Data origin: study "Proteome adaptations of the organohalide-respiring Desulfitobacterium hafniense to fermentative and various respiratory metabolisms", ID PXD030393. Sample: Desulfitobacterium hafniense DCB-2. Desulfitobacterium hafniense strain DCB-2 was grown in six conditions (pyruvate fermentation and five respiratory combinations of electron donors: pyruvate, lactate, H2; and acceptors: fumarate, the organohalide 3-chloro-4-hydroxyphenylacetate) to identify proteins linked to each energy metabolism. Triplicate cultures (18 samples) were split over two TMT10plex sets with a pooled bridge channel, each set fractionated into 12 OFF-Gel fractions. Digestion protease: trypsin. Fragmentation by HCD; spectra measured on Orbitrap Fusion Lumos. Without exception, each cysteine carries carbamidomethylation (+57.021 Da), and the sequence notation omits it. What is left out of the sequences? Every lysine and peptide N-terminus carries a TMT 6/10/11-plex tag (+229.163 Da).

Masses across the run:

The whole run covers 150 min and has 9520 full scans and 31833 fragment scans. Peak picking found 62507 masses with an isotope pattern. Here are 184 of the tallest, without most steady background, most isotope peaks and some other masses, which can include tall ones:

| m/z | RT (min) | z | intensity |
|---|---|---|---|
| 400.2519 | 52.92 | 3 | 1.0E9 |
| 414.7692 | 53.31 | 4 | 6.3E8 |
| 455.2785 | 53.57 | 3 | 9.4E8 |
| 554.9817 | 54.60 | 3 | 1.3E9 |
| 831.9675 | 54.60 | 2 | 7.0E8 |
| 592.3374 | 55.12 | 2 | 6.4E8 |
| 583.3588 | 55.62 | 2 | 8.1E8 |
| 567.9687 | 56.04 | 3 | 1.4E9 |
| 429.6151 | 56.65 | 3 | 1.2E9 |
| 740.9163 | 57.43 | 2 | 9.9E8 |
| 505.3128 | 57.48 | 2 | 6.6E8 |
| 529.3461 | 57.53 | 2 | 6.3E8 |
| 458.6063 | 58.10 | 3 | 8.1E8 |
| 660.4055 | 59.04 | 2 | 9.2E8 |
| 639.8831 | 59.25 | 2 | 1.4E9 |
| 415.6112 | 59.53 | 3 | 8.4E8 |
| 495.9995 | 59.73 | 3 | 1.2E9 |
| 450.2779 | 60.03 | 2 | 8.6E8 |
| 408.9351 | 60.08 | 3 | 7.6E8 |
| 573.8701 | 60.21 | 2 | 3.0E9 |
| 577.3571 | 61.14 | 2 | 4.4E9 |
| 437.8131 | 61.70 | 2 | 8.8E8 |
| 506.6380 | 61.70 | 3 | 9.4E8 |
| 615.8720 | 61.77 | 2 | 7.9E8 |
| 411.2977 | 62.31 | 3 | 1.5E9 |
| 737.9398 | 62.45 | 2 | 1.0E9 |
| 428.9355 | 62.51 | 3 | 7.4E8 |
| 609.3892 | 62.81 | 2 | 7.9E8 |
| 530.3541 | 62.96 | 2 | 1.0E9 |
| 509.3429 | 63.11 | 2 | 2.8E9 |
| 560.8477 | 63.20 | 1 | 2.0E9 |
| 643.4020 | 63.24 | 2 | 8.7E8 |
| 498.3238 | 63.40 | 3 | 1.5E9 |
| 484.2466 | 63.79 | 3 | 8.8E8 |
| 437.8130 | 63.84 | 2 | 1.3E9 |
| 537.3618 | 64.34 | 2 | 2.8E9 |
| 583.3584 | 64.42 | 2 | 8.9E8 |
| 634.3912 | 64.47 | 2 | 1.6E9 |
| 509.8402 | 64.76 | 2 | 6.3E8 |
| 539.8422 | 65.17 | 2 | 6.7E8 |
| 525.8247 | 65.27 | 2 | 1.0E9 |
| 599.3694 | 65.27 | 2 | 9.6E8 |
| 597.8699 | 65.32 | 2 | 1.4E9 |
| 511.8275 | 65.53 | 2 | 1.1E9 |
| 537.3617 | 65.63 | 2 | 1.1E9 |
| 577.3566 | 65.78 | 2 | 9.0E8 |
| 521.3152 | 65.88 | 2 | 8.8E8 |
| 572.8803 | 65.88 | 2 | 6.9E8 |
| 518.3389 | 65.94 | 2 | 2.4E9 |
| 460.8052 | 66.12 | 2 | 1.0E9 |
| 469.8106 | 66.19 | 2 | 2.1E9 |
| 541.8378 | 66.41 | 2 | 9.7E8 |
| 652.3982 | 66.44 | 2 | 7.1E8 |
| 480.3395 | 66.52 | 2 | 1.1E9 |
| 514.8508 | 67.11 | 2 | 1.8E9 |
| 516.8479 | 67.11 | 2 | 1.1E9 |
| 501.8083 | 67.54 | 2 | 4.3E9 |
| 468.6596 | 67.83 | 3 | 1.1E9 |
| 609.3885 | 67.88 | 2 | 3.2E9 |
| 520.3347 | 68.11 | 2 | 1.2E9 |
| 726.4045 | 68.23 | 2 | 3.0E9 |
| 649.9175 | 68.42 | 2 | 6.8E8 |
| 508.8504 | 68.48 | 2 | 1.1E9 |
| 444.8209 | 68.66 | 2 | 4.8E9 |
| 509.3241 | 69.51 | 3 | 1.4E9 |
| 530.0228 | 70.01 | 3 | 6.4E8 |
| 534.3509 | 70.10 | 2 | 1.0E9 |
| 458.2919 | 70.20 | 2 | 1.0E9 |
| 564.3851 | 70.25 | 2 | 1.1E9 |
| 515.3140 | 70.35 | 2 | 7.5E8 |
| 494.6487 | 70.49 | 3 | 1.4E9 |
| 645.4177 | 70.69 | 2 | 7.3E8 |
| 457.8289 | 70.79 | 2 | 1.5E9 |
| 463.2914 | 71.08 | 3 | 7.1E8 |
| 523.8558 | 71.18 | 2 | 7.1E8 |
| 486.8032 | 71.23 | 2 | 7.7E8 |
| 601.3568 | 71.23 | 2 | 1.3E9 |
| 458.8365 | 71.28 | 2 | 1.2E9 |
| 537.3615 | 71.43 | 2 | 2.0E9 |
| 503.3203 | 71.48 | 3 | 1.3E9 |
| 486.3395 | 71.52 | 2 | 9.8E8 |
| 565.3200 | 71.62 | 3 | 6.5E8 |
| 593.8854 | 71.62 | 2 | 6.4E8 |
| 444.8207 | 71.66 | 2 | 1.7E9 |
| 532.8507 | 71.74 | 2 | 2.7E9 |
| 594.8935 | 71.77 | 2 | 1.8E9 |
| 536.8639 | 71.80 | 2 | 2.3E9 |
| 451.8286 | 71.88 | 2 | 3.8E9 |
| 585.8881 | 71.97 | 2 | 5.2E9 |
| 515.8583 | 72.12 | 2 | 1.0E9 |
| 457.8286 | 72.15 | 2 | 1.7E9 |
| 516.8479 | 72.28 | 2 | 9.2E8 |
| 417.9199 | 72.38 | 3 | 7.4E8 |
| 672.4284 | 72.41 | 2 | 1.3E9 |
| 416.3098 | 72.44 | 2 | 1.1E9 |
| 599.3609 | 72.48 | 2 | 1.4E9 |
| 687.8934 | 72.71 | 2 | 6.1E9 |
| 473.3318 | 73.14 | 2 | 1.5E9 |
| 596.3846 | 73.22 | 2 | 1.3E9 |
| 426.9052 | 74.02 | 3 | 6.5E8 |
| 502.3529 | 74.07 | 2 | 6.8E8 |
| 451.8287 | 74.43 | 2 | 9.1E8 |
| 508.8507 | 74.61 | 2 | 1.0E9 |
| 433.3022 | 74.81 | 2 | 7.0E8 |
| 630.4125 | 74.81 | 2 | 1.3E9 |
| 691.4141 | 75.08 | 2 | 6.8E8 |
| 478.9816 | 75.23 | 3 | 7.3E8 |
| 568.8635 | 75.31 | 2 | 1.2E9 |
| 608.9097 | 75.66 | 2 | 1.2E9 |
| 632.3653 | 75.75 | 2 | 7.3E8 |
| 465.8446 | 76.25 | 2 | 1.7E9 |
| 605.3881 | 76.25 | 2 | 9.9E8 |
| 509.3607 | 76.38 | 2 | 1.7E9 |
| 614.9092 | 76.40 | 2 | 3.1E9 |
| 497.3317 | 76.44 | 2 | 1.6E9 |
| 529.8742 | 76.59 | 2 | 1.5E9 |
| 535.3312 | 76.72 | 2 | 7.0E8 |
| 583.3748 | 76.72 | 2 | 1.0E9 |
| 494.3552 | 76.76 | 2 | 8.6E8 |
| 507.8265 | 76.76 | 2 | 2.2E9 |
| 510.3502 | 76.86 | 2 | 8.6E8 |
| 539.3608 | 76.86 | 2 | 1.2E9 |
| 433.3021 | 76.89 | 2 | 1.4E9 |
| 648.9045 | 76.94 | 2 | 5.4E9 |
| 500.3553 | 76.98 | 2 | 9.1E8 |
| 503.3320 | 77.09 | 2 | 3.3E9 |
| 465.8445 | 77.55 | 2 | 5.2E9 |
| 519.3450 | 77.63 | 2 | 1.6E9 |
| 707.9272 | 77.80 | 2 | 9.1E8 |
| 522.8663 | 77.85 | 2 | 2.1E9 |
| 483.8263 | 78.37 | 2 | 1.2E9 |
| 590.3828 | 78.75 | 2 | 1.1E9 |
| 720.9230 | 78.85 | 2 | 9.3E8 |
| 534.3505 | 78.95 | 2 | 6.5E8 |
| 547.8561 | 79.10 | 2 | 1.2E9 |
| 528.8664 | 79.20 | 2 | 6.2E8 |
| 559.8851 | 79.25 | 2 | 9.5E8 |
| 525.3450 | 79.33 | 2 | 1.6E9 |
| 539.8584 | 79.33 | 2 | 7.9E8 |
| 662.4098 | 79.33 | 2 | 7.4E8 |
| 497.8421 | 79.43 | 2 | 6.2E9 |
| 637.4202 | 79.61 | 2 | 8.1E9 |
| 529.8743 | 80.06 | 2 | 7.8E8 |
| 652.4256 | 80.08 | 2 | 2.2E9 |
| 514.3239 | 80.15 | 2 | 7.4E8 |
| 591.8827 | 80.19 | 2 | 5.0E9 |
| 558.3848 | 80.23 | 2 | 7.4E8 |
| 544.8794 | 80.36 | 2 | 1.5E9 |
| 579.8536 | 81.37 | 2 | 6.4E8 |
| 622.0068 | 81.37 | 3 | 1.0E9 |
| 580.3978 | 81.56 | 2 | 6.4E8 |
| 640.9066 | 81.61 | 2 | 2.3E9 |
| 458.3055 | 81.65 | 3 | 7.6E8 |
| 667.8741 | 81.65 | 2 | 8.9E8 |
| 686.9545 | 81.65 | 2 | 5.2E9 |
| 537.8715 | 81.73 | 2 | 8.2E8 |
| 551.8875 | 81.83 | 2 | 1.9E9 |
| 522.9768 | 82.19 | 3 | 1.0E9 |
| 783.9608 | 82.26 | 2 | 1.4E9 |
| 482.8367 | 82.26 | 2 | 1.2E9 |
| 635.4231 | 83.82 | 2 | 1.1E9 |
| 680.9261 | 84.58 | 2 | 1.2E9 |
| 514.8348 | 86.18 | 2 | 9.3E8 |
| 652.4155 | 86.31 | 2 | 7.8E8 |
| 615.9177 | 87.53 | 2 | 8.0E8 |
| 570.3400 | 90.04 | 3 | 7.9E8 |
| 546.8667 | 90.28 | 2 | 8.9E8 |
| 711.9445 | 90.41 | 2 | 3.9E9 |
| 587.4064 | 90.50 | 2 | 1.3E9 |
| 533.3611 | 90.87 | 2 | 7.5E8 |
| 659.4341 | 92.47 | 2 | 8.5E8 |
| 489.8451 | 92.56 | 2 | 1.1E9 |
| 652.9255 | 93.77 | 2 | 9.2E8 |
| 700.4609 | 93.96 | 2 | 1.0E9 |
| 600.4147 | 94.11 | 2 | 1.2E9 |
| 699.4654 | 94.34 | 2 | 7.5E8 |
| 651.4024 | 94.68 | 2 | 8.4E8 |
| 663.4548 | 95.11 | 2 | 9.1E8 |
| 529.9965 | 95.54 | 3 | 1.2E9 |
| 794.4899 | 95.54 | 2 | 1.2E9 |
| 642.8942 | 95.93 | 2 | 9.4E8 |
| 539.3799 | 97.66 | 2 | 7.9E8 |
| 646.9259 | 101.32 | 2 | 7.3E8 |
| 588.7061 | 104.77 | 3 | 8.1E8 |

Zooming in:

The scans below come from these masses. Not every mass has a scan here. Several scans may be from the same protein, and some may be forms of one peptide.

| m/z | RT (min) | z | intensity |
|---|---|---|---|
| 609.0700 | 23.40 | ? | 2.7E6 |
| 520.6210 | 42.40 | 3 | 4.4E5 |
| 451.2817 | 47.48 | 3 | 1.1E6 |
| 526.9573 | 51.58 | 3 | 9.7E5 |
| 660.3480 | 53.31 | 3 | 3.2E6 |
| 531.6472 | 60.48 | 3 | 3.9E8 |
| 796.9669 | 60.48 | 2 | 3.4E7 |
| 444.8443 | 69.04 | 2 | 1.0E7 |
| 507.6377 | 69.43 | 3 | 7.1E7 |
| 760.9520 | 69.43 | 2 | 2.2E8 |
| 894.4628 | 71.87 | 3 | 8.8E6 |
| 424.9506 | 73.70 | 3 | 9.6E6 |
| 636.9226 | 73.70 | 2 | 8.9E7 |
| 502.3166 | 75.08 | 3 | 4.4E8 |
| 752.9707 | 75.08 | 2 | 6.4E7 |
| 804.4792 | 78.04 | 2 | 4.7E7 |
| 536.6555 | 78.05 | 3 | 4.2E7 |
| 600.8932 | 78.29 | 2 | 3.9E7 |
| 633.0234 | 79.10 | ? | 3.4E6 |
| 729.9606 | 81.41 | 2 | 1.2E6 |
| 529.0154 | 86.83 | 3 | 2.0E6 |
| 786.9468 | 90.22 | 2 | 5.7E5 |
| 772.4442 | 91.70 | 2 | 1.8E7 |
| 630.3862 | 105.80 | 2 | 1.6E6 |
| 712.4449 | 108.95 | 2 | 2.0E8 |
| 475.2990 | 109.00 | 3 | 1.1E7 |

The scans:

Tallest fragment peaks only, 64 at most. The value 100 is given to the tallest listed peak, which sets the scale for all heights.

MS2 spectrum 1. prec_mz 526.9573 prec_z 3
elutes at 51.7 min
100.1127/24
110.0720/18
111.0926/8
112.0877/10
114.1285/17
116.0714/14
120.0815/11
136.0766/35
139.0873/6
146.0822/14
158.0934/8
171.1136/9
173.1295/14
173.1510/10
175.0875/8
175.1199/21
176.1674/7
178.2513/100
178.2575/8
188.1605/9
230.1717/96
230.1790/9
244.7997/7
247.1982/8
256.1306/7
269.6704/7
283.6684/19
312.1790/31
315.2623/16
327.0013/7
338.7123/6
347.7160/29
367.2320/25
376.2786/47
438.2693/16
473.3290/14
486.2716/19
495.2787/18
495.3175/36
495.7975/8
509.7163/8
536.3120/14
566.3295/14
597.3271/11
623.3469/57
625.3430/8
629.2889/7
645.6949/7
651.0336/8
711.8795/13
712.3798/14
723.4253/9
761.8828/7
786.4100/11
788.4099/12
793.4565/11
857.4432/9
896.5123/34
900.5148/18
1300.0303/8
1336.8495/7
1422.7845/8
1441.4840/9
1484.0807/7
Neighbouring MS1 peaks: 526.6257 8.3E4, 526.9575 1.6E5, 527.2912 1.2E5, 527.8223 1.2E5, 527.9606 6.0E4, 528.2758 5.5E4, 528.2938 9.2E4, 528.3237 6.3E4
Call: HAQGVAYSCK
Conf.: very strong
Close rivals: n/a
Protein: L-threonine dehydratase (ilvA, B8FYH6)
Assignments: 110.0720 is H immonium, 136.0766 is Y immonium, 230.1717 is tag ion, 283.6684 is b3²⁺, 312.1790 is b4²⁺, 367.2320 is b1, 376.2786 is y1, 438.2693 is b2, 536.3120 is y2, 566.3295 is b3, 623.3469 is b4, 786.4100 is y4, 793.4565 is b6, 857.4432 is y5

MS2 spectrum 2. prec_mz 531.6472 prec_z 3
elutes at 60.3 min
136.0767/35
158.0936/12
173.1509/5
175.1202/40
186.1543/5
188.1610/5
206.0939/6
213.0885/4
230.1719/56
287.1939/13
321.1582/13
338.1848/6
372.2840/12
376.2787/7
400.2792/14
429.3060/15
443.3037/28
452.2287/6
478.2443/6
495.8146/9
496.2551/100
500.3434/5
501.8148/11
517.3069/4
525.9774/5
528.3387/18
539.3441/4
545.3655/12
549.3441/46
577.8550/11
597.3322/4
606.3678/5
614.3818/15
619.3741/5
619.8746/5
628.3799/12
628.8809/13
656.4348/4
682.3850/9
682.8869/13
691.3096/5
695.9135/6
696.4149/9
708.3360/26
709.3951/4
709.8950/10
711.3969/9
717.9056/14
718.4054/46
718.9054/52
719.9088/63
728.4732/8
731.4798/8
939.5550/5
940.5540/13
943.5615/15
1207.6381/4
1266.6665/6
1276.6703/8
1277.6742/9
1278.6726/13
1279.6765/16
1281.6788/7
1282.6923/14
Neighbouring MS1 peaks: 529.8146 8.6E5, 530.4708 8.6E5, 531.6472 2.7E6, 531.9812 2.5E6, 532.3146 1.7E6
Call: GIQKPDGTYR
Conf.: very strong
Close rivals: n/a
Protein: Aldehyde oxidase and xanthine dehydrogenase molybdopterin binding (Dhaf_3146, B8G1B6)
Assignments: 136.0767 is Y immonium, 158.0936 is y1-NH3, 175.1202 is y1, 213.0885 is internal PD, 230.1719 is tag ion, 287.1939 is b1, 321.1582 is y2-NH3, 338.1848 is y2, 372.2840 is a2, 400.2792 is b2, 443.3037 is b4²⁺, 478.2443 is y4-H2O, 496.2551 is y4, 500.3434 is a3, 525.9774 is precursor-NH3³⁺, 528.3387 is b3, 549.3441 is b6²⁺, 577.8550 is b7²⁺, 597.3322 is y8²⁺, 619.3741 is b8-H2O²⁺, 619.8746 is b8-H2O²⁺+i, 628.3799 is b8²⁺, 628.8809 is b8²⁺+i, 691.3096 is y6-NH3, 708.3360 is y6

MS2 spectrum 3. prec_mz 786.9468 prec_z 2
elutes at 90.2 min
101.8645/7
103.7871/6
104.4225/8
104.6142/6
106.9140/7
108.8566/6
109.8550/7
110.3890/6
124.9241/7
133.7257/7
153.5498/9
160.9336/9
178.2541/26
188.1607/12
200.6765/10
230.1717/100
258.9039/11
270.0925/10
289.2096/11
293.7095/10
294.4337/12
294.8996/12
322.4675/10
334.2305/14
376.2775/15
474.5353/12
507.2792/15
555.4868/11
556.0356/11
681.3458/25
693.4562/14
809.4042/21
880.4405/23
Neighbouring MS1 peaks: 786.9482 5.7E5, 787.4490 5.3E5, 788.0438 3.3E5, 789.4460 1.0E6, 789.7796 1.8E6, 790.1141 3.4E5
Call: no reliable match

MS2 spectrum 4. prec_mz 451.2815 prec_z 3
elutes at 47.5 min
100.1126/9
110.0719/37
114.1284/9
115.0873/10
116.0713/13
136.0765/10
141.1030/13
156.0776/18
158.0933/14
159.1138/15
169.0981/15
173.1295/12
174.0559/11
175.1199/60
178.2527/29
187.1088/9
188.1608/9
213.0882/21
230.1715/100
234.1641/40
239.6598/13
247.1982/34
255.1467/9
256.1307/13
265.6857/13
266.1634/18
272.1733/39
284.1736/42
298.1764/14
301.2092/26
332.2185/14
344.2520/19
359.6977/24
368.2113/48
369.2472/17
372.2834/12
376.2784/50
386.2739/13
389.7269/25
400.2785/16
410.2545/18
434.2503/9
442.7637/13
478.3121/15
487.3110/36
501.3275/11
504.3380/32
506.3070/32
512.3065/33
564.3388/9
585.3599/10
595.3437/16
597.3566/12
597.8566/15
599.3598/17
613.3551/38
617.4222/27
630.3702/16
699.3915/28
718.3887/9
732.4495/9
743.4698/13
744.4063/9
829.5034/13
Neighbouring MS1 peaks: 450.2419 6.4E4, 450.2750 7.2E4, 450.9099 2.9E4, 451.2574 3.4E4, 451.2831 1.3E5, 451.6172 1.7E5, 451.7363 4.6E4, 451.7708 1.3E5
Call: RHPDLQK
Conf.: very strong
Close rivals: n/a
Protein: Peptidase T-like protein (Dhaf_2199, B8FSM2)
Assignments: 110.0719 is H immonium, 230.1715 is tag ion, 359.6977 is b4-NH3²⁺, 368.2113 is b4²⁺, 376.2784 is y1, 386.2739 is b1, 487.3110 is y2-NH3, 504.3380 is y2, 506.3070 is b2-NH3, 617.4222 is y3, 718.3887 is b4-NH3, 732.4495 is y4, 829.5034 is y5

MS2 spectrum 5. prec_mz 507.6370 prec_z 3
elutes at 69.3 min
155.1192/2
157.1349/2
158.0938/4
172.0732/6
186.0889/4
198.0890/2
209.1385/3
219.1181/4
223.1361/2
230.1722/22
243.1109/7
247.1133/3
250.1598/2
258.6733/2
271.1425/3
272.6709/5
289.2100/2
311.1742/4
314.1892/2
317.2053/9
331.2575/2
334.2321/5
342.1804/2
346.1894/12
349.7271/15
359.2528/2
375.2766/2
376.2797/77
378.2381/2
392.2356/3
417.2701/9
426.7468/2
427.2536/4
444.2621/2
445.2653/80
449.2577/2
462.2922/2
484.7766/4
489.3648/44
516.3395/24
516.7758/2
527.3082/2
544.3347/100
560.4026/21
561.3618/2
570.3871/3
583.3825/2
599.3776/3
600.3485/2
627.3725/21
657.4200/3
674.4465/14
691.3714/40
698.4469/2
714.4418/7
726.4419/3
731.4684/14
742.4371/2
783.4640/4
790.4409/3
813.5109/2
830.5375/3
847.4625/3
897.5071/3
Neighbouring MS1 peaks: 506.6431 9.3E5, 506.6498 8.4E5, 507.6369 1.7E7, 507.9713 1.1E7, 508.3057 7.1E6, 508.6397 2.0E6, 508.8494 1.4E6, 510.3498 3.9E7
Call: SQVM[+15.9949]VGNAIK
Conf.: very strong
Close rivals: n/a
Protein: Aldehyde oxidase and xanthine dehydrogenase molybdopterin binding (Dhaf_3146, B8G1B6)
Assignments: 158.0938 is internal NA-CO, 172.0732 is internal GN, 186.0889 is internal NA, 219.1181 is internal VM[+15.9949]-CO, 230.1722 is tag ion, 243.1109 is internal GNA, 247.1133 is internal VM[+15.9949], 271.1425 is internal VGN, 289.2100 is a1, 317.2053 is b1, 342.1804 is internal VGNA, 359.2528 is y1-NH3, 376.2797 is y1, 417.2701 is a2, 427.2536 is b2-H2O, 445.2653 is b2, 489.3648 is y2, 516.3395 is a3, 527.3082 is b3-NH3, 544.3347 is b3, 560.4026 is y3, 627.3725 is b4-CH4SO, 657.4200 is y4-NH3, 674.4465 is y4, 691.3714 is b4, 714.4418 is y5-NH3, 726.4419 is b5-CH4SO, 731.4684 is y5, 783.4640 is b6-CH4SO, 790.4409 is b5, 813.5109 is y6-NH3, 830.5375 is y6, 847.4625 is b6, 897.5071 is b7-CH4SO

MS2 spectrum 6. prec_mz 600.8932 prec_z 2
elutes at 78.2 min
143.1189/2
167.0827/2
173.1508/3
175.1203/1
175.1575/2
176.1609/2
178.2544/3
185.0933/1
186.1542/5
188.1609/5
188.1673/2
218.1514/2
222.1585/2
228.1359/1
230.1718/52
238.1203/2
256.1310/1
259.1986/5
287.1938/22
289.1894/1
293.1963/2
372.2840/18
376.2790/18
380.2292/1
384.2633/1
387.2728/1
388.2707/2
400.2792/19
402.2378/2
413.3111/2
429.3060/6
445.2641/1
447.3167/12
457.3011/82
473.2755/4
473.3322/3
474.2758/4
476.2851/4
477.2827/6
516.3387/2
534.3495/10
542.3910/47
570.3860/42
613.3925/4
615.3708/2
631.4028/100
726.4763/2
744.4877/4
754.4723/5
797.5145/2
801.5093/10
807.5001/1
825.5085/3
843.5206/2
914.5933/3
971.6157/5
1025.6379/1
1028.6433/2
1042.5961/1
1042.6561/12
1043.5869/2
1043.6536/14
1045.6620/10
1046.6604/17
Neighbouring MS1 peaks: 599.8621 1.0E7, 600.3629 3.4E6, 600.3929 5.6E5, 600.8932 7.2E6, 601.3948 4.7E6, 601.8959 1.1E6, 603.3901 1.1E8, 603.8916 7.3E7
Call: GLGIPSAK
Conf.: very strong
Close rivals: n/a
Protein: NADH dehydrogenase (Ubiquinone) 24 kDa subunit (Dhaf_1396, B8G2D4)
Assignments: 167.0827 is internal PS-H2O, 185.0933 is internal PS, 230.1718 is tag ion, 238.1203 is internal PSA-H2O, 256.1310 is internal PSA, 259.1986 is a1, 287.1938 is b1, 372.2840 is a2, 376.2790 is y1, 400.2792 is b2, 429.3060 is a3, 447.3167 is y2, 457.3011 is b3, 516.3387 is y3-H2O, 534.3495 is y3, 542.3910 is a4, 570.3860 is b4, 613.3925 is y4-H2O, 631.4028 is y4, 726.4763 is y5-H2O, 744.4877 is y5, 754.4723 is b6, 797.5145 is a7, 801.5093 is y6, 807.5001 is b7-H2O, 825.5085 is b7, 914.5933 is y7

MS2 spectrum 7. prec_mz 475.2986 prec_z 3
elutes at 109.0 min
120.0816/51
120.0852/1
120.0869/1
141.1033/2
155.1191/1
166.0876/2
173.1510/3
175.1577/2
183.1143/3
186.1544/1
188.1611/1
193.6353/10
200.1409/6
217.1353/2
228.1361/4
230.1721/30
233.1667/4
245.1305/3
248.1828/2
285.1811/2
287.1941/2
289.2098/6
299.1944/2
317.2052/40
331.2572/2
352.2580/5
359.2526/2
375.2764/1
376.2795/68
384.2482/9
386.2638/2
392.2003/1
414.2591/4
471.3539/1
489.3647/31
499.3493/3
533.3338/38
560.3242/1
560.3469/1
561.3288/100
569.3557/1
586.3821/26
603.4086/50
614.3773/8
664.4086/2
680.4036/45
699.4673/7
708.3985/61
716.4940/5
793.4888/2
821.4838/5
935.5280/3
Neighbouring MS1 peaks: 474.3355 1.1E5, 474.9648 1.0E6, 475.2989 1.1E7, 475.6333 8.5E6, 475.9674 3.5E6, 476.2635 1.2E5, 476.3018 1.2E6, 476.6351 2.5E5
Call: SPFFINLK
Conf.: very strong
Close rivals: n/a
Protein: Aldehyde oxidase and xanthine dehydrogenase molybdopterin binding (Dhaf_3146, B8G1B6)
Assignments: 120.0816 is F immonium, 200.1409 is internal IN-CO, 217.1353 is internal PF-CO, 228.1361 is internal IN, 230.1721 is tag ion, 245.1305 is internal PF, 289.2098 is a1, 317.2052 is b1, 359.2526 is y1-NH3, 376.2795 is y1, 386.2638 is a2, 392.2003 is internal PFF, 414.2591 is b2, 471.3539 is y2-H2O, 489.3647 is y2, 533.3338 is a3, 561.3288 is b3, 586.3821 is y3-NH3, 603.4086 is y3, 680.4036 is a4, 699.4673 is y4-NH3, 708.3985 is b4, 716.4940 is y4, 793.4888 is a5, 821.4838 is b5, 935.5280 is b6

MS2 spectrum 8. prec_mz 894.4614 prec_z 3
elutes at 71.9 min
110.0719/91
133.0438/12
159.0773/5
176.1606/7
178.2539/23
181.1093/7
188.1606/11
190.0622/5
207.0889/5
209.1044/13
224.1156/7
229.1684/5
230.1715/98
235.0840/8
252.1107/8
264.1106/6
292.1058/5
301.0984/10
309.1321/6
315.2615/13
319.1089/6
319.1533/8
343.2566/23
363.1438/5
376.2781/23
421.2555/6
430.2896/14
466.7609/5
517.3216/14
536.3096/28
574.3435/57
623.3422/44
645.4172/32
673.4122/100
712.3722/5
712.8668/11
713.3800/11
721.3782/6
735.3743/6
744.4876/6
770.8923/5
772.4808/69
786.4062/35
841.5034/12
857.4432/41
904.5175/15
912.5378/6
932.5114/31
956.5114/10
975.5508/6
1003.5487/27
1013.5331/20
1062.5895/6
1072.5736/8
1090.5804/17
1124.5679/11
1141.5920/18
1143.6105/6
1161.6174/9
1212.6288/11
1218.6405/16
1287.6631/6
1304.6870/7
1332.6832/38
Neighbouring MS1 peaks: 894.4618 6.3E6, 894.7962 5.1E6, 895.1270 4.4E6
Compared with scan 1, this peptide measures about 1102.51 Da heavier. The peaks in common include that scan's y1, y2, y4 and y5.
Call: LSSGVVCASAGNHAQGVAYSCK
Conf.: very strong
Close rivals: n/a
Protein: L-threonine dehydratase (ilvA, B8FYH6)
Assignments: 110.0719 is H immonium, 133.0438 is C(cam) immonium, 159.0773 is internal AS, 181.1093 is internal HA-CO, 209.1044 is internal HA, 224.1156 is internal NH-CO, 230.1715 is tag ion, 252.1107 is internal NH, 301.0984 is internal CAS-H2O, 309.1321 is internal GNH, 315.2615 is a1, 319.1089 is internal CAS, 343.2566 is b1, 376.2781 is y1, 430.2896 is b2, 517.3216 is b3, 536.3096 is y2, 574.3435 is b4, 623.3422 is y3, 645.4172 is a5, 673.4122 is b5, 735.3743 is b13²⁺, 744.4876 is a6, 770.8923 is b14²⁺, 772.4808 is b6, 786.4062 is y4, 857.4432 is y5, 904.5175 is a7, 932.5114 is b7, 956.5114 is y6, 975.5508 is a8, 1003.5487 is b8, 1013.5331 is y7, 1062.5895 is a9, 1072.5736 is b9-H2O, 1090.5804 is b9, 1124.5679 is y8-NH3, 1141.5920 is y8, 1143.6105 is b10-H2O, 1161.6174 is b10, 1212.6288 is y9, 1218.6405 is b11, 1304.6870 is a12, 1332.6832 is b12

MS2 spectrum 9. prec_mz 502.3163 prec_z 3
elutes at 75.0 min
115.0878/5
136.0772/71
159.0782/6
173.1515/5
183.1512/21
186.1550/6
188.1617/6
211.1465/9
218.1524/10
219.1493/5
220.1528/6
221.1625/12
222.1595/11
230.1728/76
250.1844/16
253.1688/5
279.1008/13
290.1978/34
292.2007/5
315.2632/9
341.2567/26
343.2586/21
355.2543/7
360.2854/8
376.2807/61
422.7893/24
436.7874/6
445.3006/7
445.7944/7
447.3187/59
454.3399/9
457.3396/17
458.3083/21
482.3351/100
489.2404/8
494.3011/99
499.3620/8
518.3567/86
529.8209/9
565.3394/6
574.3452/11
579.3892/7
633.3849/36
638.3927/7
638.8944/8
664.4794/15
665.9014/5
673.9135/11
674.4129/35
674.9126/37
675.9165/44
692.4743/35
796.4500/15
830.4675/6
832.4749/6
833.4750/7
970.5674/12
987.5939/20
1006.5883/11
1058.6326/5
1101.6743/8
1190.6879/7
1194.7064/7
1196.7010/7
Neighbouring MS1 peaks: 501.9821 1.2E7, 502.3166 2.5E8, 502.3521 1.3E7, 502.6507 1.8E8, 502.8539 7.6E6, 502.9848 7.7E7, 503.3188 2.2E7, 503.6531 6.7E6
Call: LRPLYDAAK
Conf.: very strong
Close rivals: n/a
Protein: Aldehyde oxidase and xanthine dehydrogenase molybdopterin binding (Dhaf_3146, B8G1B6)
Assignments: 136.0772 is Y immonium, 183.1512 is internal PL-CO, 211.1465 is internal PL, 230.1728 is tag ion, 250.1844 is b2²⁺, 279.1008 is internal YD, 290.1978 is b3-NH3²⁺, 315.2632 is a1, 343.2586 is b1, 355.2543 is b4²⁺, 376.2807 is y1, 436.7874 is b5²⁺, 447.3187 is y2, 482.3351 is b2-NH3, 489.2404 is internal PLYD, 494.3011 is b6²⁺, 499.3620 is b2, 518.3567 is y3, 529.8209 is b7²⁺, 565.3394 is b8²⁺, 579.3892 is b3-NH3, 633.3849 is y4, 692.4743 is b4-NH3, 796.4500 is y5, 970.5674 is b6-NH3, 987.5939 is b6, 1006.5883 is y7, 1058.6326 is b7

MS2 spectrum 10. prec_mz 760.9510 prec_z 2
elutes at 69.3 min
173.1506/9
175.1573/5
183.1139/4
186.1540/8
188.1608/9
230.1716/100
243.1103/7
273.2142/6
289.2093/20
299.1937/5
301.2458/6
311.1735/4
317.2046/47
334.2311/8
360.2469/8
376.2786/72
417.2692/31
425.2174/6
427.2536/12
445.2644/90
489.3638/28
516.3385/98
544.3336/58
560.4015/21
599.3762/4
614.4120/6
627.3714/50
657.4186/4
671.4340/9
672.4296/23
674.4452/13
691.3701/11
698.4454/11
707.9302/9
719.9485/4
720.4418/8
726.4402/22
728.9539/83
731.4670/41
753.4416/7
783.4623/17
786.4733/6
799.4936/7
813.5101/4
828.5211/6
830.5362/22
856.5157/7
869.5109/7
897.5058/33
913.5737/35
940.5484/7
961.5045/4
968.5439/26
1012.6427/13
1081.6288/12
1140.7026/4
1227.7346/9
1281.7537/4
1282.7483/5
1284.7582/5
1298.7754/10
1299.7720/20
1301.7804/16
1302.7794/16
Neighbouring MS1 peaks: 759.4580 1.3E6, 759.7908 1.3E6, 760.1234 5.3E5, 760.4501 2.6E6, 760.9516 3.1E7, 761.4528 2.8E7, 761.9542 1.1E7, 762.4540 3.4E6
Same neutral mass as scan 5, at another charge and at about the same time. The peaks in common include that scan's b3, b4, y1, y2, y3, y4, y5 and y6.
Call: SQVM[+15.9949]VGNAIK
Conf.: very strong
Close rivals: n/a
Protein: Aldehyde oxidase and xanthine dehydrogenase molybdopterin binding (Dhaf_3146, B8G1B6)
Assignments: 230.1716 is tag ion, 243.1103 is internal GNA, 289.2093 is a1, 317.2046 is b1, 376.2786 is y1, 417.2692 is a2, 427.2536 is b2-H2O, 445.2644 is b2, 489.3638 is y2, 516.3385 is a3, 544.3336 is b3, 560.4015 is y3, 627.3714 is b4-CH4SO, 657.4186 is y4-NH3, 674.4452 is y4, 691.3701 is b4, 726.4402 is b5-CH4SO, 728.9539 is precursor-CH4SO²⁺, 731.4670 is y5, 783.4623 is b6-CH4SO, 813.5101 is y6-NH3, 830.5362 is y6, 897.5058 is b7-CH4SO, 913.5737 is y7-CH4SO, 961.5045 is b7, 968.5439 is b8-CH4SO, 1012.6427 is y8-CH4SO, 1081.6288 is b9-CH4SO, 1140.7026 is y9-CH4SO

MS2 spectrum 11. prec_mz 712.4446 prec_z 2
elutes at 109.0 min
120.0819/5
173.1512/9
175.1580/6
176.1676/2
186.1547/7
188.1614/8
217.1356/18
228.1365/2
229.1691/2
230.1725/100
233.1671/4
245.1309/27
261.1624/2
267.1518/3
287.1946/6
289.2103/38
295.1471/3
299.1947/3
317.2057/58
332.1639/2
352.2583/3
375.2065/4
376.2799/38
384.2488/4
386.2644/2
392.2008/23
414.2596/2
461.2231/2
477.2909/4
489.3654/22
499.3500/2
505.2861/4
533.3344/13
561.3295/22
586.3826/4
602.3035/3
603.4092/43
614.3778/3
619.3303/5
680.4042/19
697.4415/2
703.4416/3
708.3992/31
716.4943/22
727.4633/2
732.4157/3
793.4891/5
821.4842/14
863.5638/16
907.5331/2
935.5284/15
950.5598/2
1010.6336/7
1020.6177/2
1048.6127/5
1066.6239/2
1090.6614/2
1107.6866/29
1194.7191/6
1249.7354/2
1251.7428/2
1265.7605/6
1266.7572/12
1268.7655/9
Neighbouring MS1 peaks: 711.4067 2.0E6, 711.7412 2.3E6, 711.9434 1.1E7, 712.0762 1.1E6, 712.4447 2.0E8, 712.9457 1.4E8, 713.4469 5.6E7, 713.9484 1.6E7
Same neutral mass as scan 7, at another charge and at about the same time. Shared peaks include scan 7's b3, b4, b5, b6, y1, y2, y3 and y4.
Call: SPFFINLK
Conf.: very strong
Close rivals: n/a
Protein: Aldehyde oxidase and xanthine dehydrogenase molybdopterin binding (Dhaf_3146, B8G1B6)
Assignments: 120.0819 is F immonium, 217.1356 is internal PF-CO, 228.1365 is internal IN, 230.1725 is tag ion, 233.1671 is internal FI-CO, 245.1309 is internal PF, 261.1624 is internal FI, 267.1518 is internal FF-CO, 289.2103 is a1, 295.1471 is internal FF, 317.2057 is b1, 375.2065 is internal FIN, 376.2799 is y1, 386.2644 is a2, 392.2008 is internal PFF, 414.2596 is b2, 489.3654 is y2, 505.2861 is internal PFFI, 533.3344 is a3, 561.3295 is b3, 586.3826 is y3-NH3, 603.4092 is y3, 619.3303 is internal PFFIN, 680.4042 is a4, 703.4416 is precursor-H2O²⁺, 708.3992 is b4, 716.4943 is y4, 732.4157 is internal PFFINL, 793.4891 is a5, 821.4842 is b5, 863.5638 is y5, 907.5331 is a6, 935.5284 is b6, 1010.6336 is y6, 1020.6177 is a7, 1048.6127 is b7, 1090.6614 is y7-NH3, 1107.6866 is y7

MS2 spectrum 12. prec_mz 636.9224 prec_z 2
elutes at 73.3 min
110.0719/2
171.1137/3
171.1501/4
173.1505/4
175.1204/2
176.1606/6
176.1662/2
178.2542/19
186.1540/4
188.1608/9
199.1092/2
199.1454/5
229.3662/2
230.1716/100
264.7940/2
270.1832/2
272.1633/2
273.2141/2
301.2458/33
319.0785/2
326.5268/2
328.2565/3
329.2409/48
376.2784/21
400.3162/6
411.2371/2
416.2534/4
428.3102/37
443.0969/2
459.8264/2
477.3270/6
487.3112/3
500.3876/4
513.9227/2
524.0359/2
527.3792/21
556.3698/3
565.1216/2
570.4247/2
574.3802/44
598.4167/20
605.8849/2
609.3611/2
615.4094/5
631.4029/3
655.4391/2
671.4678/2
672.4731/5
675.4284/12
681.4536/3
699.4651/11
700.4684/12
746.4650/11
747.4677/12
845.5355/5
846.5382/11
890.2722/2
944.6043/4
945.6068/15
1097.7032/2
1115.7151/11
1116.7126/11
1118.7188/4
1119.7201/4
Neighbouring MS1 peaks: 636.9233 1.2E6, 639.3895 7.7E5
Call: VVVATPTK
Conf.: very strong
Close rivals: n/a
Protein: Chaperone protein DnaJ (dnaJ, B8FUN3)
Assignments: 171.1137 is internal VA, 171.1501 is internal VV-CO, 199.1092 is internal TP, 199.1454 is internal VV, 230.1716 is tag ion, 270.1832 is internal VVA, 272.1633 is internal VAT, 301.2458 is a1, 329.2409 is b1, 376.2784 is y1, 400.3162 is a2, 428.3102 is b2, 477.3270 is y2, 527.3792 is b3, 556.3698 is y3-H2O, 570.4247 is a4, 574.3802 is y3, 598.4167 is b4, 671.4678 is a5, 675.4284 is y4, 681.4536 is b5-H2O, 699.4651 is b5, 746.4650 is y5, 845.5355 is y6, 944.6043 is y7

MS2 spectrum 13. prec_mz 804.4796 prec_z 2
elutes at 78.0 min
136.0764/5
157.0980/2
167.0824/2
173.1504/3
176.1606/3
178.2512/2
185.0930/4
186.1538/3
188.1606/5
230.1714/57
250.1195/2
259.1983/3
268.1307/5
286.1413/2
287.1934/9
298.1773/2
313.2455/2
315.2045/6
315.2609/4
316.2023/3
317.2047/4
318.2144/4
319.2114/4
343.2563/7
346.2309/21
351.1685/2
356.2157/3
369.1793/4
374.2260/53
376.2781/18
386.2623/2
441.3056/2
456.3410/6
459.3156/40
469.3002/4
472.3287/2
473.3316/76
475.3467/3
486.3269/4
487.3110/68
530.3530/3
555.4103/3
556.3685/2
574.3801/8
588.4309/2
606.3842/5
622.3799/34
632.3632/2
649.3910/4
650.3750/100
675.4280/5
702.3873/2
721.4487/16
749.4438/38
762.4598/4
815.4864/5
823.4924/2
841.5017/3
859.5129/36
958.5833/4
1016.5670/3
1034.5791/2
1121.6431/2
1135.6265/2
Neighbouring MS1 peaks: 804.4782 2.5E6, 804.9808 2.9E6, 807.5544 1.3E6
Call: GSIYVPSTTPK
Conf.: very strong
Close rivals: n/a
Protein: L-threonine dehydratase (ilvA, B8FYH6)
Assignments: 136.0764 is Y immonium, 157.0980 is internal PS-CO, 167.0824 is internal PS-H2O, 185.0930 is internal PS, 230.1714 is tag ion, 259.1983 is a1, 268.1307 is internal PST-H2O, 286.1413 is internal PST, 287.1934 is b1, 346.2309 is a2, 356.2157 is b2-H2O, 374.2260 is b2, 376.2781 is y1, 459.3156 is a3, 469.3002 is b3-H2O, 473.3316 is y2, 487.3110 is b3, 556.3685 is y3-H2O, 574.3801 is y3, 622.3799 is a4, 632.3632 is b4-H2O, 650.3750 is b4, 675.4280 is y4, 721.4487 is a5, 749.4438 is b5, 762.4598 is y5, 841.5017 is y6-H2O, 859.5129 is y6, 958.5833 is y7, 1016.5670 is b8-H2O, 1034.5791 is b8, 1121.6431 is y8, 1135.6265 is b9

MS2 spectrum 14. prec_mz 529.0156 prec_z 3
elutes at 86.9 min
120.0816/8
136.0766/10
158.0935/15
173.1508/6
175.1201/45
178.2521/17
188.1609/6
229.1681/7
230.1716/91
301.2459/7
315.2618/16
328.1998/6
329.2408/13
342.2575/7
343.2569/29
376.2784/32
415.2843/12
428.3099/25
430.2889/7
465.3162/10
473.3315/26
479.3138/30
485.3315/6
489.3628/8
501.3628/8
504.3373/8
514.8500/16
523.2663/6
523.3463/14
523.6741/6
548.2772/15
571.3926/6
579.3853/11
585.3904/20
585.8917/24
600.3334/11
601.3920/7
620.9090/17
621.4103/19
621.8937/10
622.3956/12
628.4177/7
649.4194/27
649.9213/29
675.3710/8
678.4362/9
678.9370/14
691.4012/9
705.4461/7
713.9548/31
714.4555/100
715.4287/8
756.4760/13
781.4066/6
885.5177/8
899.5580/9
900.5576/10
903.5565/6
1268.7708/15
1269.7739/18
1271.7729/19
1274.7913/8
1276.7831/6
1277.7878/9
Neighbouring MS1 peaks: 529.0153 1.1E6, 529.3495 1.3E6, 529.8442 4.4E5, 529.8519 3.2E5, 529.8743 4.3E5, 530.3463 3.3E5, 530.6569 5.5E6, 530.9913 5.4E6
Call: LKEQVLAGLR
Conf.: very strong
Close rivals: n/a
Protein: Cell shape-determining protein MreC (Dhaf_4350, B8FVF3)
Assignments: 158.0935 is y1-NH3, 175.1201 is y1, 230.1716 is tag ion, 315.2618 is a1, 328.1998 is y3-NH3, 343.2569 is b1, 415.2843 is b3²⁺, 479.3138 is b4²⁺, 585.3904 is b6²⁺, 585.8917 is b6²⁺+i, 620.9090 is b7²⁺, 621.4103 is b7²⁺+i, 621.8937 is y9²⁺, 622.3956 is y9²⁺+i, 628.4177 is y6, 649.4194 is b8²⁺, 649.9213 is b8²⁺+i, 756.4760 is y7, 885.5177 is y8

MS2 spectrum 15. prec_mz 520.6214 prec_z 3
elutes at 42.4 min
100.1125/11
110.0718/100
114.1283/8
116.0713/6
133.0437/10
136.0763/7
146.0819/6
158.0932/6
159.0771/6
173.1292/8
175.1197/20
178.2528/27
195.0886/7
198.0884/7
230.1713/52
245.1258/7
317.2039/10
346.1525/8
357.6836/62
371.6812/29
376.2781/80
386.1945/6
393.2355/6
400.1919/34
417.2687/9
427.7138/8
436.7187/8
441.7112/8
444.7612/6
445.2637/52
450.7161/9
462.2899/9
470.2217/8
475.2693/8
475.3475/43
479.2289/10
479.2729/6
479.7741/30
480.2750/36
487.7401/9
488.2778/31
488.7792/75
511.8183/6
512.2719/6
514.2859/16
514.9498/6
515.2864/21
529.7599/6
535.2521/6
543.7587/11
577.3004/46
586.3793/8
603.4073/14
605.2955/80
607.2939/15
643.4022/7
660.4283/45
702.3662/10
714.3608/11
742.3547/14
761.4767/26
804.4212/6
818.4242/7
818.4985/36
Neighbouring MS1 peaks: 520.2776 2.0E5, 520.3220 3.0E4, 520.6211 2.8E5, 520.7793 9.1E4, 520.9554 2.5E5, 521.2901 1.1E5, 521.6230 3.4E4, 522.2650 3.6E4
Call: SQCHGTGQVK
Conf.: very strong
Close rivals: n/a
Protein: Chaperone protein DnaJ (dnaJ, B8FUN3)
Assignments: 110.0718 is H immonium, 133.0437 is C(cam) immonium, 159.0771 is internal GT, 195.0886 is internal HG, 230.1713 is tag ion, 317.2039 is b1, 371.6812 is b4²⁺, 376.2781 is y1, 400.1919 is b5²⁺, 417.2687 is a2, 441.7112 is b6-H2O²⁺, 445.2637 is b2, 450.7161 is b6²⁺, 470.2217 is b7-H2O²⁺, 475.3475 is y2, 479.2289 is b7²⁺, 514.9498 is precursor-NH3³⁺, 577.3004 is a3, 586.3793 is y3-NH3, 603.4073 is y3, 605.2955 is b3, 643.4022 is y4-NH3, 660.4283 is y4, 714.3608 is a4, 742.3547 is b4, 761.4767 is y5, 818.4985 is y6

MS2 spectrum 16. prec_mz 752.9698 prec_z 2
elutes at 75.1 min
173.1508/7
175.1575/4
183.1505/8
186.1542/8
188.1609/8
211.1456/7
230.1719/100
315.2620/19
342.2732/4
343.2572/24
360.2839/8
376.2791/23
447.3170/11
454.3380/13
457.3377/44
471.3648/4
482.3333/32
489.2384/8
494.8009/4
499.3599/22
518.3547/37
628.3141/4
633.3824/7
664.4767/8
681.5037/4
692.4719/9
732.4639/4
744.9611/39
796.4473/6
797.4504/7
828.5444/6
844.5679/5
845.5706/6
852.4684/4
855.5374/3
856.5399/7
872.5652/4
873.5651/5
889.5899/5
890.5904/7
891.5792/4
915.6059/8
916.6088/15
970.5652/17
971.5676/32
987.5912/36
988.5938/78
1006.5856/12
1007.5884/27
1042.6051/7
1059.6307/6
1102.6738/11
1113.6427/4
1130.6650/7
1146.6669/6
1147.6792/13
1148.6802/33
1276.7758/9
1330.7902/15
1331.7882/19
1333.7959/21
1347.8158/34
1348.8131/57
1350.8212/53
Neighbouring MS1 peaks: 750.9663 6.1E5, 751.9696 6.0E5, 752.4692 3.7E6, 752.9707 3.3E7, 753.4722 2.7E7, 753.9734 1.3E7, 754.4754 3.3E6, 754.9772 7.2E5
The same neutral mass as scan 9, at another charge and at about the same time. The peaks in common include that scan's b2, b6, y1, y2, y3, y4, y5 and y7.
Call: LRPLYDAAK
Conf.: very strong
Close rivals: n/a
Protein: Aldehyde oxidase and xanthine dehydrogenase molybdopterin binding (Dhaf_3146, B8G1B6)
Assignments: 230.1719 is tag ion, 315.2620 is a1, 343.2572 is b1, 376.2791 is y1, 447.3170 is y2, 471.3648 is a2, 482.3333 is b2-NH3, 489.2384 is internal PLYD, 499.3599 is b2, 518.3547 is y3, 633.3824 is y4, 692.4719 is b4-NH3, 796.4473 is y5, 844.5679 is a5, 855.5374 is b5-NH3, 872.5652 is b5, 970.5652 is b6-NH3, 987.5912 is b6, 1006.5856 is y7

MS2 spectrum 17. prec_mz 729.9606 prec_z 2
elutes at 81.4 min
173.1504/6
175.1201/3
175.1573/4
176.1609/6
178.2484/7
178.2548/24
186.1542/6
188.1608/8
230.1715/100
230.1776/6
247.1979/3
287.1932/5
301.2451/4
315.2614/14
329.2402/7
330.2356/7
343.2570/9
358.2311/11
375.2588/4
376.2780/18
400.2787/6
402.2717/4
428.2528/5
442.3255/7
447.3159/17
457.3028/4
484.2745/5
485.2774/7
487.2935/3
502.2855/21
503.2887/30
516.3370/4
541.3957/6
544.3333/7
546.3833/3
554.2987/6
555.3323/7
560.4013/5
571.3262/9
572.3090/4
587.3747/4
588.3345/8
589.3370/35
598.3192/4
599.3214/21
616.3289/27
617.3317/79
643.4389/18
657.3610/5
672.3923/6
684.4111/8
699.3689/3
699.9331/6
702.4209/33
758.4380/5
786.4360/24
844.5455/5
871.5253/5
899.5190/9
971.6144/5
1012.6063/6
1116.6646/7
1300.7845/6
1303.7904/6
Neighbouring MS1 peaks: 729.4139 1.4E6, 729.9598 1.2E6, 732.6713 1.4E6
Call: IGGSAGNIIAK
Conf.: very strong
Close rivals: n/a
Protein: Peptidase T-like protein (Dhaf_2199, B8FSM2)
Assignments: 230.1715 is tag ion, 315.2614 is a1, 343.2570 is b1, 376.2780 is y1, 400.2787 is b2, 447.3159 is y2, 457.3028 is b3, 516.3370 is a4, 544.3333 is b4, 560.4013 is y3, 672.3923 is b6, 758.4380 is a7, 786.4360 is b7, 844.5455 is y6, 871.5253 is a8, 899.5190 is b8, 1012.6063 is b9, 1116.6646 is y10

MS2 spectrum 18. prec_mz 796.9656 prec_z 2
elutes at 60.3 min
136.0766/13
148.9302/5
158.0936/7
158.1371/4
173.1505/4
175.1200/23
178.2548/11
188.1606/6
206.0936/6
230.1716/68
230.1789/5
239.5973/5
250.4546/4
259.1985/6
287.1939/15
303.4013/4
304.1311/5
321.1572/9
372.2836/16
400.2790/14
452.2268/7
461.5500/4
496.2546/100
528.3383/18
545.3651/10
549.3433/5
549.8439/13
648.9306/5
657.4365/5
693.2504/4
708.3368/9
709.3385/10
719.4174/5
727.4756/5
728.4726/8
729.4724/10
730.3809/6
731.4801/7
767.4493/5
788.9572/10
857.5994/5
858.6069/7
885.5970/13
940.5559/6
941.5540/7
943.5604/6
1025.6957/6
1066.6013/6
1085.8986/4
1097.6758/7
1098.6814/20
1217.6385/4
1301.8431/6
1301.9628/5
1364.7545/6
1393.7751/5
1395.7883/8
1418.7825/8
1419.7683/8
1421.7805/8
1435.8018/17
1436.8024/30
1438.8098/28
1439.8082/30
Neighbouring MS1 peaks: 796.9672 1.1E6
Same neutral mass as scan 2, at another charge and at about the same time. The peaks in common include scan 2's b1, b2, b3, b6²⁺, y1, y4 and y6.
Call: GIQKPDGTYR
Conf.: very strong
Close rivals: n/a
Protein: Aldehyde oxidase and xanthine dehydrogenase molybdopterin binding (Dhaf_3146, B8G1B6)
Assignments: 136.0766 is Y immonium, 158.0936 is y1-NH3, 175.1200 is y1, 230.1716 is tag ion, 259.1985 is a1, 287.1939 is b1, 321.1572 is y2-NH3, 372.2836 is a2, 400.2790 is b2, 496.2546 is y4, 528.3383 is b3, 549.3433 is b6²⁺, 708.3368 is y6, 857.5994 is a4, 885.5970 is b4, 1097.6758 is b6

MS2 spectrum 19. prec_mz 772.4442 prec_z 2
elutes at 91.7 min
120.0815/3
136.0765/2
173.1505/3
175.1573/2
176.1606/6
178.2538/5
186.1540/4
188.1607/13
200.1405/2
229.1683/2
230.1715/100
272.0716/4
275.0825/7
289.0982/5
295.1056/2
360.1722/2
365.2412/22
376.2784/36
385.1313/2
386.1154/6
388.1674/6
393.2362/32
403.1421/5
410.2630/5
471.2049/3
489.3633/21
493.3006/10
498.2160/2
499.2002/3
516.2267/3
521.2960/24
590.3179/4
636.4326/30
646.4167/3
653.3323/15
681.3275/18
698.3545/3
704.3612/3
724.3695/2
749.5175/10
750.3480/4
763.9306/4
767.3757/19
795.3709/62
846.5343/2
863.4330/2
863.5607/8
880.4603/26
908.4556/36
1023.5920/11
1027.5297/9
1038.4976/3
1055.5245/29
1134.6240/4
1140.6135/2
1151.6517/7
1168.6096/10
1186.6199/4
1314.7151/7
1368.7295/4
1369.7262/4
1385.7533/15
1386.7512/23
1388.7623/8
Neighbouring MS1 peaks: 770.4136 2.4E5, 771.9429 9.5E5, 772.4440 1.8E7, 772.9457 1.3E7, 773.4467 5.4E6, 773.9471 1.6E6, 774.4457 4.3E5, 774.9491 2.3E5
Call: YQCNIFLK
Conf.: very strong
Close rivals: n/a
Protein: L-threonine dehydratase (ilvA, B8FYH6)
Assignments: 120.0815 is F immonium, 136.0765 is Y immonium, 230.1715 is tag ion, 275.0825 is internal CN, 289.0982 is internal QC, 365.2412 is a1, 376.2784 is y1, 388.1674 is internal CNI, 393.2362 is b1, 403.1421 is internal QCN, 489.3633 is y2, 493.3006 is a2, 516.2267 is internal QCNI, 521.2960 is b2, 636.4326 is y3, 653.3323 is a3, 681.3275 is b3, 749.5175 is y4, 763.9306 is precursor-NH3²⁺, 767.3757 is a4, 795.3709 is b4, 846.5343 is y5-NH3, 863.5607 is y5, 880.4603 is a5, 908.4556 is b5, 1023.5920 is y6, 1027.5297 is a6, 1038.4976 is b6-NH3, 1055.5245 is b6, 1134.6240 is y7-NH3, 1140.6135 is a7, 1151.6517 is y7, 1168.6096 is b7

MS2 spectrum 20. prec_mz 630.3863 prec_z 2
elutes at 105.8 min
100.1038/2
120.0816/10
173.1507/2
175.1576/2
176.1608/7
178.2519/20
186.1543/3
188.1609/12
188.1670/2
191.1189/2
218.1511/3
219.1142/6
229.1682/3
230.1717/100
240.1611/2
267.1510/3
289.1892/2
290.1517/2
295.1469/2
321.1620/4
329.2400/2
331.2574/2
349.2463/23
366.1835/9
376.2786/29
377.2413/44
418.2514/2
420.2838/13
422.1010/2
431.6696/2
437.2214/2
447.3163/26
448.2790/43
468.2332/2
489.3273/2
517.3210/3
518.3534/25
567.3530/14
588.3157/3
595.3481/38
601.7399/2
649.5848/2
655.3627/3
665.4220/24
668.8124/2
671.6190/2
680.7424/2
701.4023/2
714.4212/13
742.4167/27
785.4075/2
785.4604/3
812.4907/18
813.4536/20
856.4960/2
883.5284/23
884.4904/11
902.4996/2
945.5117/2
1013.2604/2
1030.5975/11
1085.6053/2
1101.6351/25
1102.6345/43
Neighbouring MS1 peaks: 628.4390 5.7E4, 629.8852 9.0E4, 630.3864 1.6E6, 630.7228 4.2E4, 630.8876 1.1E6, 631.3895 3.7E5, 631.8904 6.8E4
Call: FAFFAAK
Conf.: very strong
Close rivals: n/a
Protein: Pirin domain protein (Dhaf_4026, B8FT20)
Assignments: 120.0816 is F immonium, 191.1189 is internal AF-CO, 219.1142 is internal AF, 230.1717 is tag ion, 267.1510 is internal FF-CO, 290.1517 is internal FAA, 295.1469 is internal FF, 349.2463 is a1, 366.1835 is internal AFF, 376.2786 is y1, 377.2413 is b1, 420.2838 is a2, 437.2214 is internal AFFA, 447.3163 is y2, 448.2790 is b2, 518.3534 is y3, 567.3530 is a3, 595.3481 is b3, 665.4220 is y4, 714.4212 is a4, 742.4167 is b4, 785.4604 is a5, 812.4907 is y5, 813.4536 is b5, 856.4960 is a6, 883.5284 is y6, 884.4904 is b6

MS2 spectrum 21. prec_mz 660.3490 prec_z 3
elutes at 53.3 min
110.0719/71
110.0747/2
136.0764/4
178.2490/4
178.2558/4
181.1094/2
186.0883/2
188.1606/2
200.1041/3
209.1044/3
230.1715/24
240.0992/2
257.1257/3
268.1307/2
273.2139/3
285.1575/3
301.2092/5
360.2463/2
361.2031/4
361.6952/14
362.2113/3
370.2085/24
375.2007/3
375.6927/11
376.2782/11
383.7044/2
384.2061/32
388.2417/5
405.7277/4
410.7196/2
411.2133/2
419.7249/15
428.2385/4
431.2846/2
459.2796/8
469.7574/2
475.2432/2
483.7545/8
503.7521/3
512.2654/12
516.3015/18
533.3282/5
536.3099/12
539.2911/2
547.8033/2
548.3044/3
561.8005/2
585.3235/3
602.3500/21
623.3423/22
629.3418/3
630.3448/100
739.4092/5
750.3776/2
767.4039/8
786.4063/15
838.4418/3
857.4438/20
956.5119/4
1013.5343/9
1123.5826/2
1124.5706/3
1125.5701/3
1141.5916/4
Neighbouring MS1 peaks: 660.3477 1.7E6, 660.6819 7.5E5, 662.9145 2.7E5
Relative to scan 1, the neutral mass is about 400.18 Da heavier. Shared peaks include scan 1's y1, y2, y4 and y5. Shifted by that mass, divided by the ion's charge: that scan's b1 to 767.4039 (b6 here), b2 to 838.4418 (b7 here), b3²⁺ to 483.7545 (b8²⁺ here), b4²⁺ to 512.2654 (b9²⁺ here).
Call: ASAGNHAQGVAYSCK
Conf.: very strong
Close rivals: n/a
Protein: L-threonine dehydratase (ilvA, B8FYH6)
Assignments: 110.0719 is H immonium, 136.0764 is Y immonium, 181.1094 is internal HA-CO, 186.0883 is internal QG, 200.1041 is internal AQ, 209.1044 is internal HA, 230.1715 is tag ion, 257.1257 is internal AQG, 273.2139 is a1, 285.1575 is internal QGV, 301.2092 is b1, 360.2463 is a2, 375.2007 is b6-H2O²⁺, 375.6927 is b6-NH3²⁺, 376.2782 is y1, 384.2061 is b6²⁺, 388.2417 is b2, 410.7196 is b7-H2O²⁺, 411.2133 is b7-NH3²⁺, 419.7249 is b7²⁺, 431.2846 is a3, 459.2796 is b3, 469.7574 is y6-H2O²⁺, 475.2432 is b8-NH3²⁺, 483.7545 is b8²⁺, 503.7521 is b9-NH3²⁺, 512.2654 is b9²⁺, 516.3015 is b4, 536.3099 is y2, 561.8005 is b10²⁺, 602.3500 is a5, 623.3423 is y3, 630.3448 is b5, 739.4092 is a6, 750.3776 is b6-NH3, 767.4039 is b6, 786.4063 is y4, 838.4418 is b7, 857.4438 is y5, 956.5119 is y6, 1013.5343 is y7, 1123.5826 is y8-H2O, 1124.5706 is y8-NH3, 1125.5701 is y8-NH3+i, 1141.5916 is y8

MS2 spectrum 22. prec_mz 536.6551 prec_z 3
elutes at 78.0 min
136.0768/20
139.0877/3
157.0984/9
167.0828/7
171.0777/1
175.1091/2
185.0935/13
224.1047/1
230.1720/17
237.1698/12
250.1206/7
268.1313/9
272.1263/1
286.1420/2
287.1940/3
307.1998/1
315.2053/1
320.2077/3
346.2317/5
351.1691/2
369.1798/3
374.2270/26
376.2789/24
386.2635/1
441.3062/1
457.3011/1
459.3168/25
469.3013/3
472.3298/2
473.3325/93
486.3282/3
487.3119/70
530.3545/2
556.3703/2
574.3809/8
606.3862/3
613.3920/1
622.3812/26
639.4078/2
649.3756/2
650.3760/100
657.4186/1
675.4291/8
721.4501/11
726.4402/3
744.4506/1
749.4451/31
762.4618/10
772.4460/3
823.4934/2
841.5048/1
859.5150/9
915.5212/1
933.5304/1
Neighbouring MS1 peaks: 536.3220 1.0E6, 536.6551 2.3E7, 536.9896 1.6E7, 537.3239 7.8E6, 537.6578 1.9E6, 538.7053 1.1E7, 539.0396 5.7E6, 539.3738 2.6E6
Same neutral mass as scan 13, in a different charge state and at about the same time. Shared peaks include scan 13's b4, b5, y1, y2, y3, y4, y5 and y6.
Call: GSIYVPSTTPK
Conf.: very strong
Close rivals: n/a
Protein: L-threonine dehydratase (ilvA, B8FYH6)
Assignments: 136.0768 is Y immonium, 157.0984 is internal PS-CO, 167.0828 is internal PS-H2O, 185.0935 is internal PS, 230.1720 is tag ion, 237.1698 is y2²⁺, 268.1313 is internal PST-H2O, 286.1420 is internal PST, 287.1940 is b1, 346.2317 is a2, 374.2270 is b2, 376.2789 is y1, 459.3168 is a3, 469.3013 is b3-H2O, 473.3325 is y2, 487.3119 is b3, 556.3703 is y3-H2O, 574.3809 is y3, 622.3812 is a4, 650.3760 is b4, 657.4186 is y4-H2O, 675.4291 is y4, 721.4501 is a5, 744.4506 is y5-H2O, 749.4451 is b5, 762.4618 is y5, 841.5048 is y6-H2O, 859.5150 is y6, 915.5212 is b7-H2O, 933.5304 is b7

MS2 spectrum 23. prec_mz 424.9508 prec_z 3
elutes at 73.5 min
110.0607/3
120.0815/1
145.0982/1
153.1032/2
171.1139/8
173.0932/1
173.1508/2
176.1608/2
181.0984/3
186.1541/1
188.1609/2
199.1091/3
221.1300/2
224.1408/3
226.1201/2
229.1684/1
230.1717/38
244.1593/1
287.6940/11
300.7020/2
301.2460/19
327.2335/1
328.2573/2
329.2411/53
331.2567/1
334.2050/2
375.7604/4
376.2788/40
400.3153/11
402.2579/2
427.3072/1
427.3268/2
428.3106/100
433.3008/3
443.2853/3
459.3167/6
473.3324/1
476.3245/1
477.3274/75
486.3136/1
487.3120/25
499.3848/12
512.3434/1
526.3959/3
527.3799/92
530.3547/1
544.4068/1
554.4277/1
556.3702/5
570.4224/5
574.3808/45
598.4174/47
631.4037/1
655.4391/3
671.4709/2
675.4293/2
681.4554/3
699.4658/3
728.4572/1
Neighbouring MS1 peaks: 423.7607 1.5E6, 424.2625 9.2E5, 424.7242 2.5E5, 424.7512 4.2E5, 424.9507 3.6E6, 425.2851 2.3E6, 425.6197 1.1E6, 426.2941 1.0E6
Same neutral mass as scan 12, at another charge and at about the same time. Recurring here: scan 12's b2, b3, b4, b5, y1, y2, y3 and y4.
Call: VVVATPTK
Conf.: very strong
Close rivals: n/a
Protein: Chaperone protein DnaJ (dnaJ, B8FUN3)
Assignments: 145.0982 is internal AT-CO, 171.1139 is internal VA, 173.0932 is internal AT, 181.0984 is internal TP-H2O, 199.1091 is internal TP, 230.1717 is tag ion, 287.6940 is y3²⁺, 301.2460 is a1, 329.2411 is b1, 376.2788 is y1, 400.3153 is a2, 428.3106 is b2, 459.3167 is y2-H2O, 477.3274 is y2, 499.3848 is a3, 527.3799 is b3, 556.3702 is y3-H2O, 570.4224 is a4, 574.3808 is y3, 598.4174 is b4, 671.4709 is a5, 675.4293 is y4, 681.4554 is b5-H2O, 699.4658 is b5, 728.4572 is y5-H2O

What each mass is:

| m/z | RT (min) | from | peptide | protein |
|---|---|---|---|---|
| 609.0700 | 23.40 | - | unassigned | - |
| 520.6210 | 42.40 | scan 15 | SQCHGTGQVK | dnaJ |
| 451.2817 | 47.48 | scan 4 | RHPDLQK | Peptidase T-like protein (B8FSM2) |
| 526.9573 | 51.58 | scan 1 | HAQGVAYSCK | ilvA |
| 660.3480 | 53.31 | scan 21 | ASAGNHAQGVAYSCK | ilvA |
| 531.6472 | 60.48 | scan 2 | GIQKPDGTYR | Aldehyde oxidase and xanthine dehydrogenase molybdopterin binding (B8G1B6) |
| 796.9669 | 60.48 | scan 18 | GIQKPDGTYR | Aldehyde oxidase and xanthine dehydrogenase molybdopterin binding (B8G1B6) |
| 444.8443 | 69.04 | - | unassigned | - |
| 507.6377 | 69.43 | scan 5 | SQVM[+15.9949]VGNAIK | Aldehyde oxidase and xanthine dehydrogenase molybdopterin binding (B8G1B6) |
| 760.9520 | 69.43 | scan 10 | SQVM[+15.9949]VGNAIK | Aldehyde oxidase and xanthine dehydrogenase molybdopterin binding (B8G1B6) |
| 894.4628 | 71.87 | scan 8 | LSSGVVCASAGNHAQGVAYSCK | ilvA |
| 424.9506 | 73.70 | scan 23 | VVVATPTK | dnaJ |
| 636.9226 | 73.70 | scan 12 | VVVATPTK | dnaJ |
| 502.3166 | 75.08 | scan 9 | LRPLYDAAK | Aldehyde oxidase and xanthine dehydrogenase molybdopterin binding (B8G1B6) |
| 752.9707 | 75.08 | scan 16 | LRPLYDAAK | Aldehyde oxidase and xanthine dehydrogenase molybdopterin binding (B8G1B6) |
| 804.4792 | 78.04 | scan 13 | GSIYVPSTTPK | ilvA |
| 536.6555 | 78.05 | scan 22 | GSIYVPSTTPK | ilvA |
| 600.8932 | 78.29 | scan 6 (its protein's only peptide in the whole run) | GLGIPSAK | NADH dehydrogenase (Ubiquinone) 24 kDa subunit (B8G2D4) (rests on one peptide) |
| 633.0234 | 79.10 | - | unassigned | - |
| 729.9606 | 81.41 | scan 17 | IGGSAGNIIAK | Peptidase T-like protein (B8FSM2) |
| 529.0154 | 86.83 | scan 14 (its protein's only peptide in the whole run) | LKEQVLAGLR | Cell shape-determining protein MreC (B8FVF3) (rests on one peptide) |
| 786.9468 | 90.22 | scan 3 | unassigned | - |
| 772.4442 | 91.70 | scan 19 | YQCNIFLK | ilvA |
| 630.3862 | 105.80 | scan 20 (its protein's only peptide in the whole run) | FAFFAAK | Pirin domain protein (B8FT20) (rests on one peptide) |
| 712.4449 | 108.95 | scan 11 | SPFFINLK | Aldehyde oxidase and xanthine dehydrogenase molybdopterin binding (B8G1B6) |
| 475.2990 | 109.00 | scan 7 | SPFFINLK | Aldehyde oxidase and xanthine dehydrogenase molybdopterin binding (B8G1B6) |

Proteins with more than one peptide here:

- Scans 1, 8, 13, 19, 21 and 22: 5 peptides of L-threonine dehydratase (ilvA, B8FYH6). These scans cover residues 35-42, 69-90 and 96-106 of its 415 residues.
- Scans 2, 5, 7, 9, 10, 11, 16 and 18: 4 peptides of Aldehyde oxidase and xanthine dehydrogenase molybdopterin binding (Dhaf_3146, B8G1B6). These scans cover residues 462-469, 593-601, 700-709 and 718-727 of its 910 residues.
- Scans 4 and 17: 2 peptides of Peptidase T-like protein (Dhaf_2199, B8FSM2). These scans cover residues 54-64 and 299-305 of its 389 residues.
- Scans 12, 15 and 23: 2 peptides of Chaperone protein DnaJ (dnaJ, B8FUN3). These scans cover residues 162-171 and 329-336 of its 377 residues.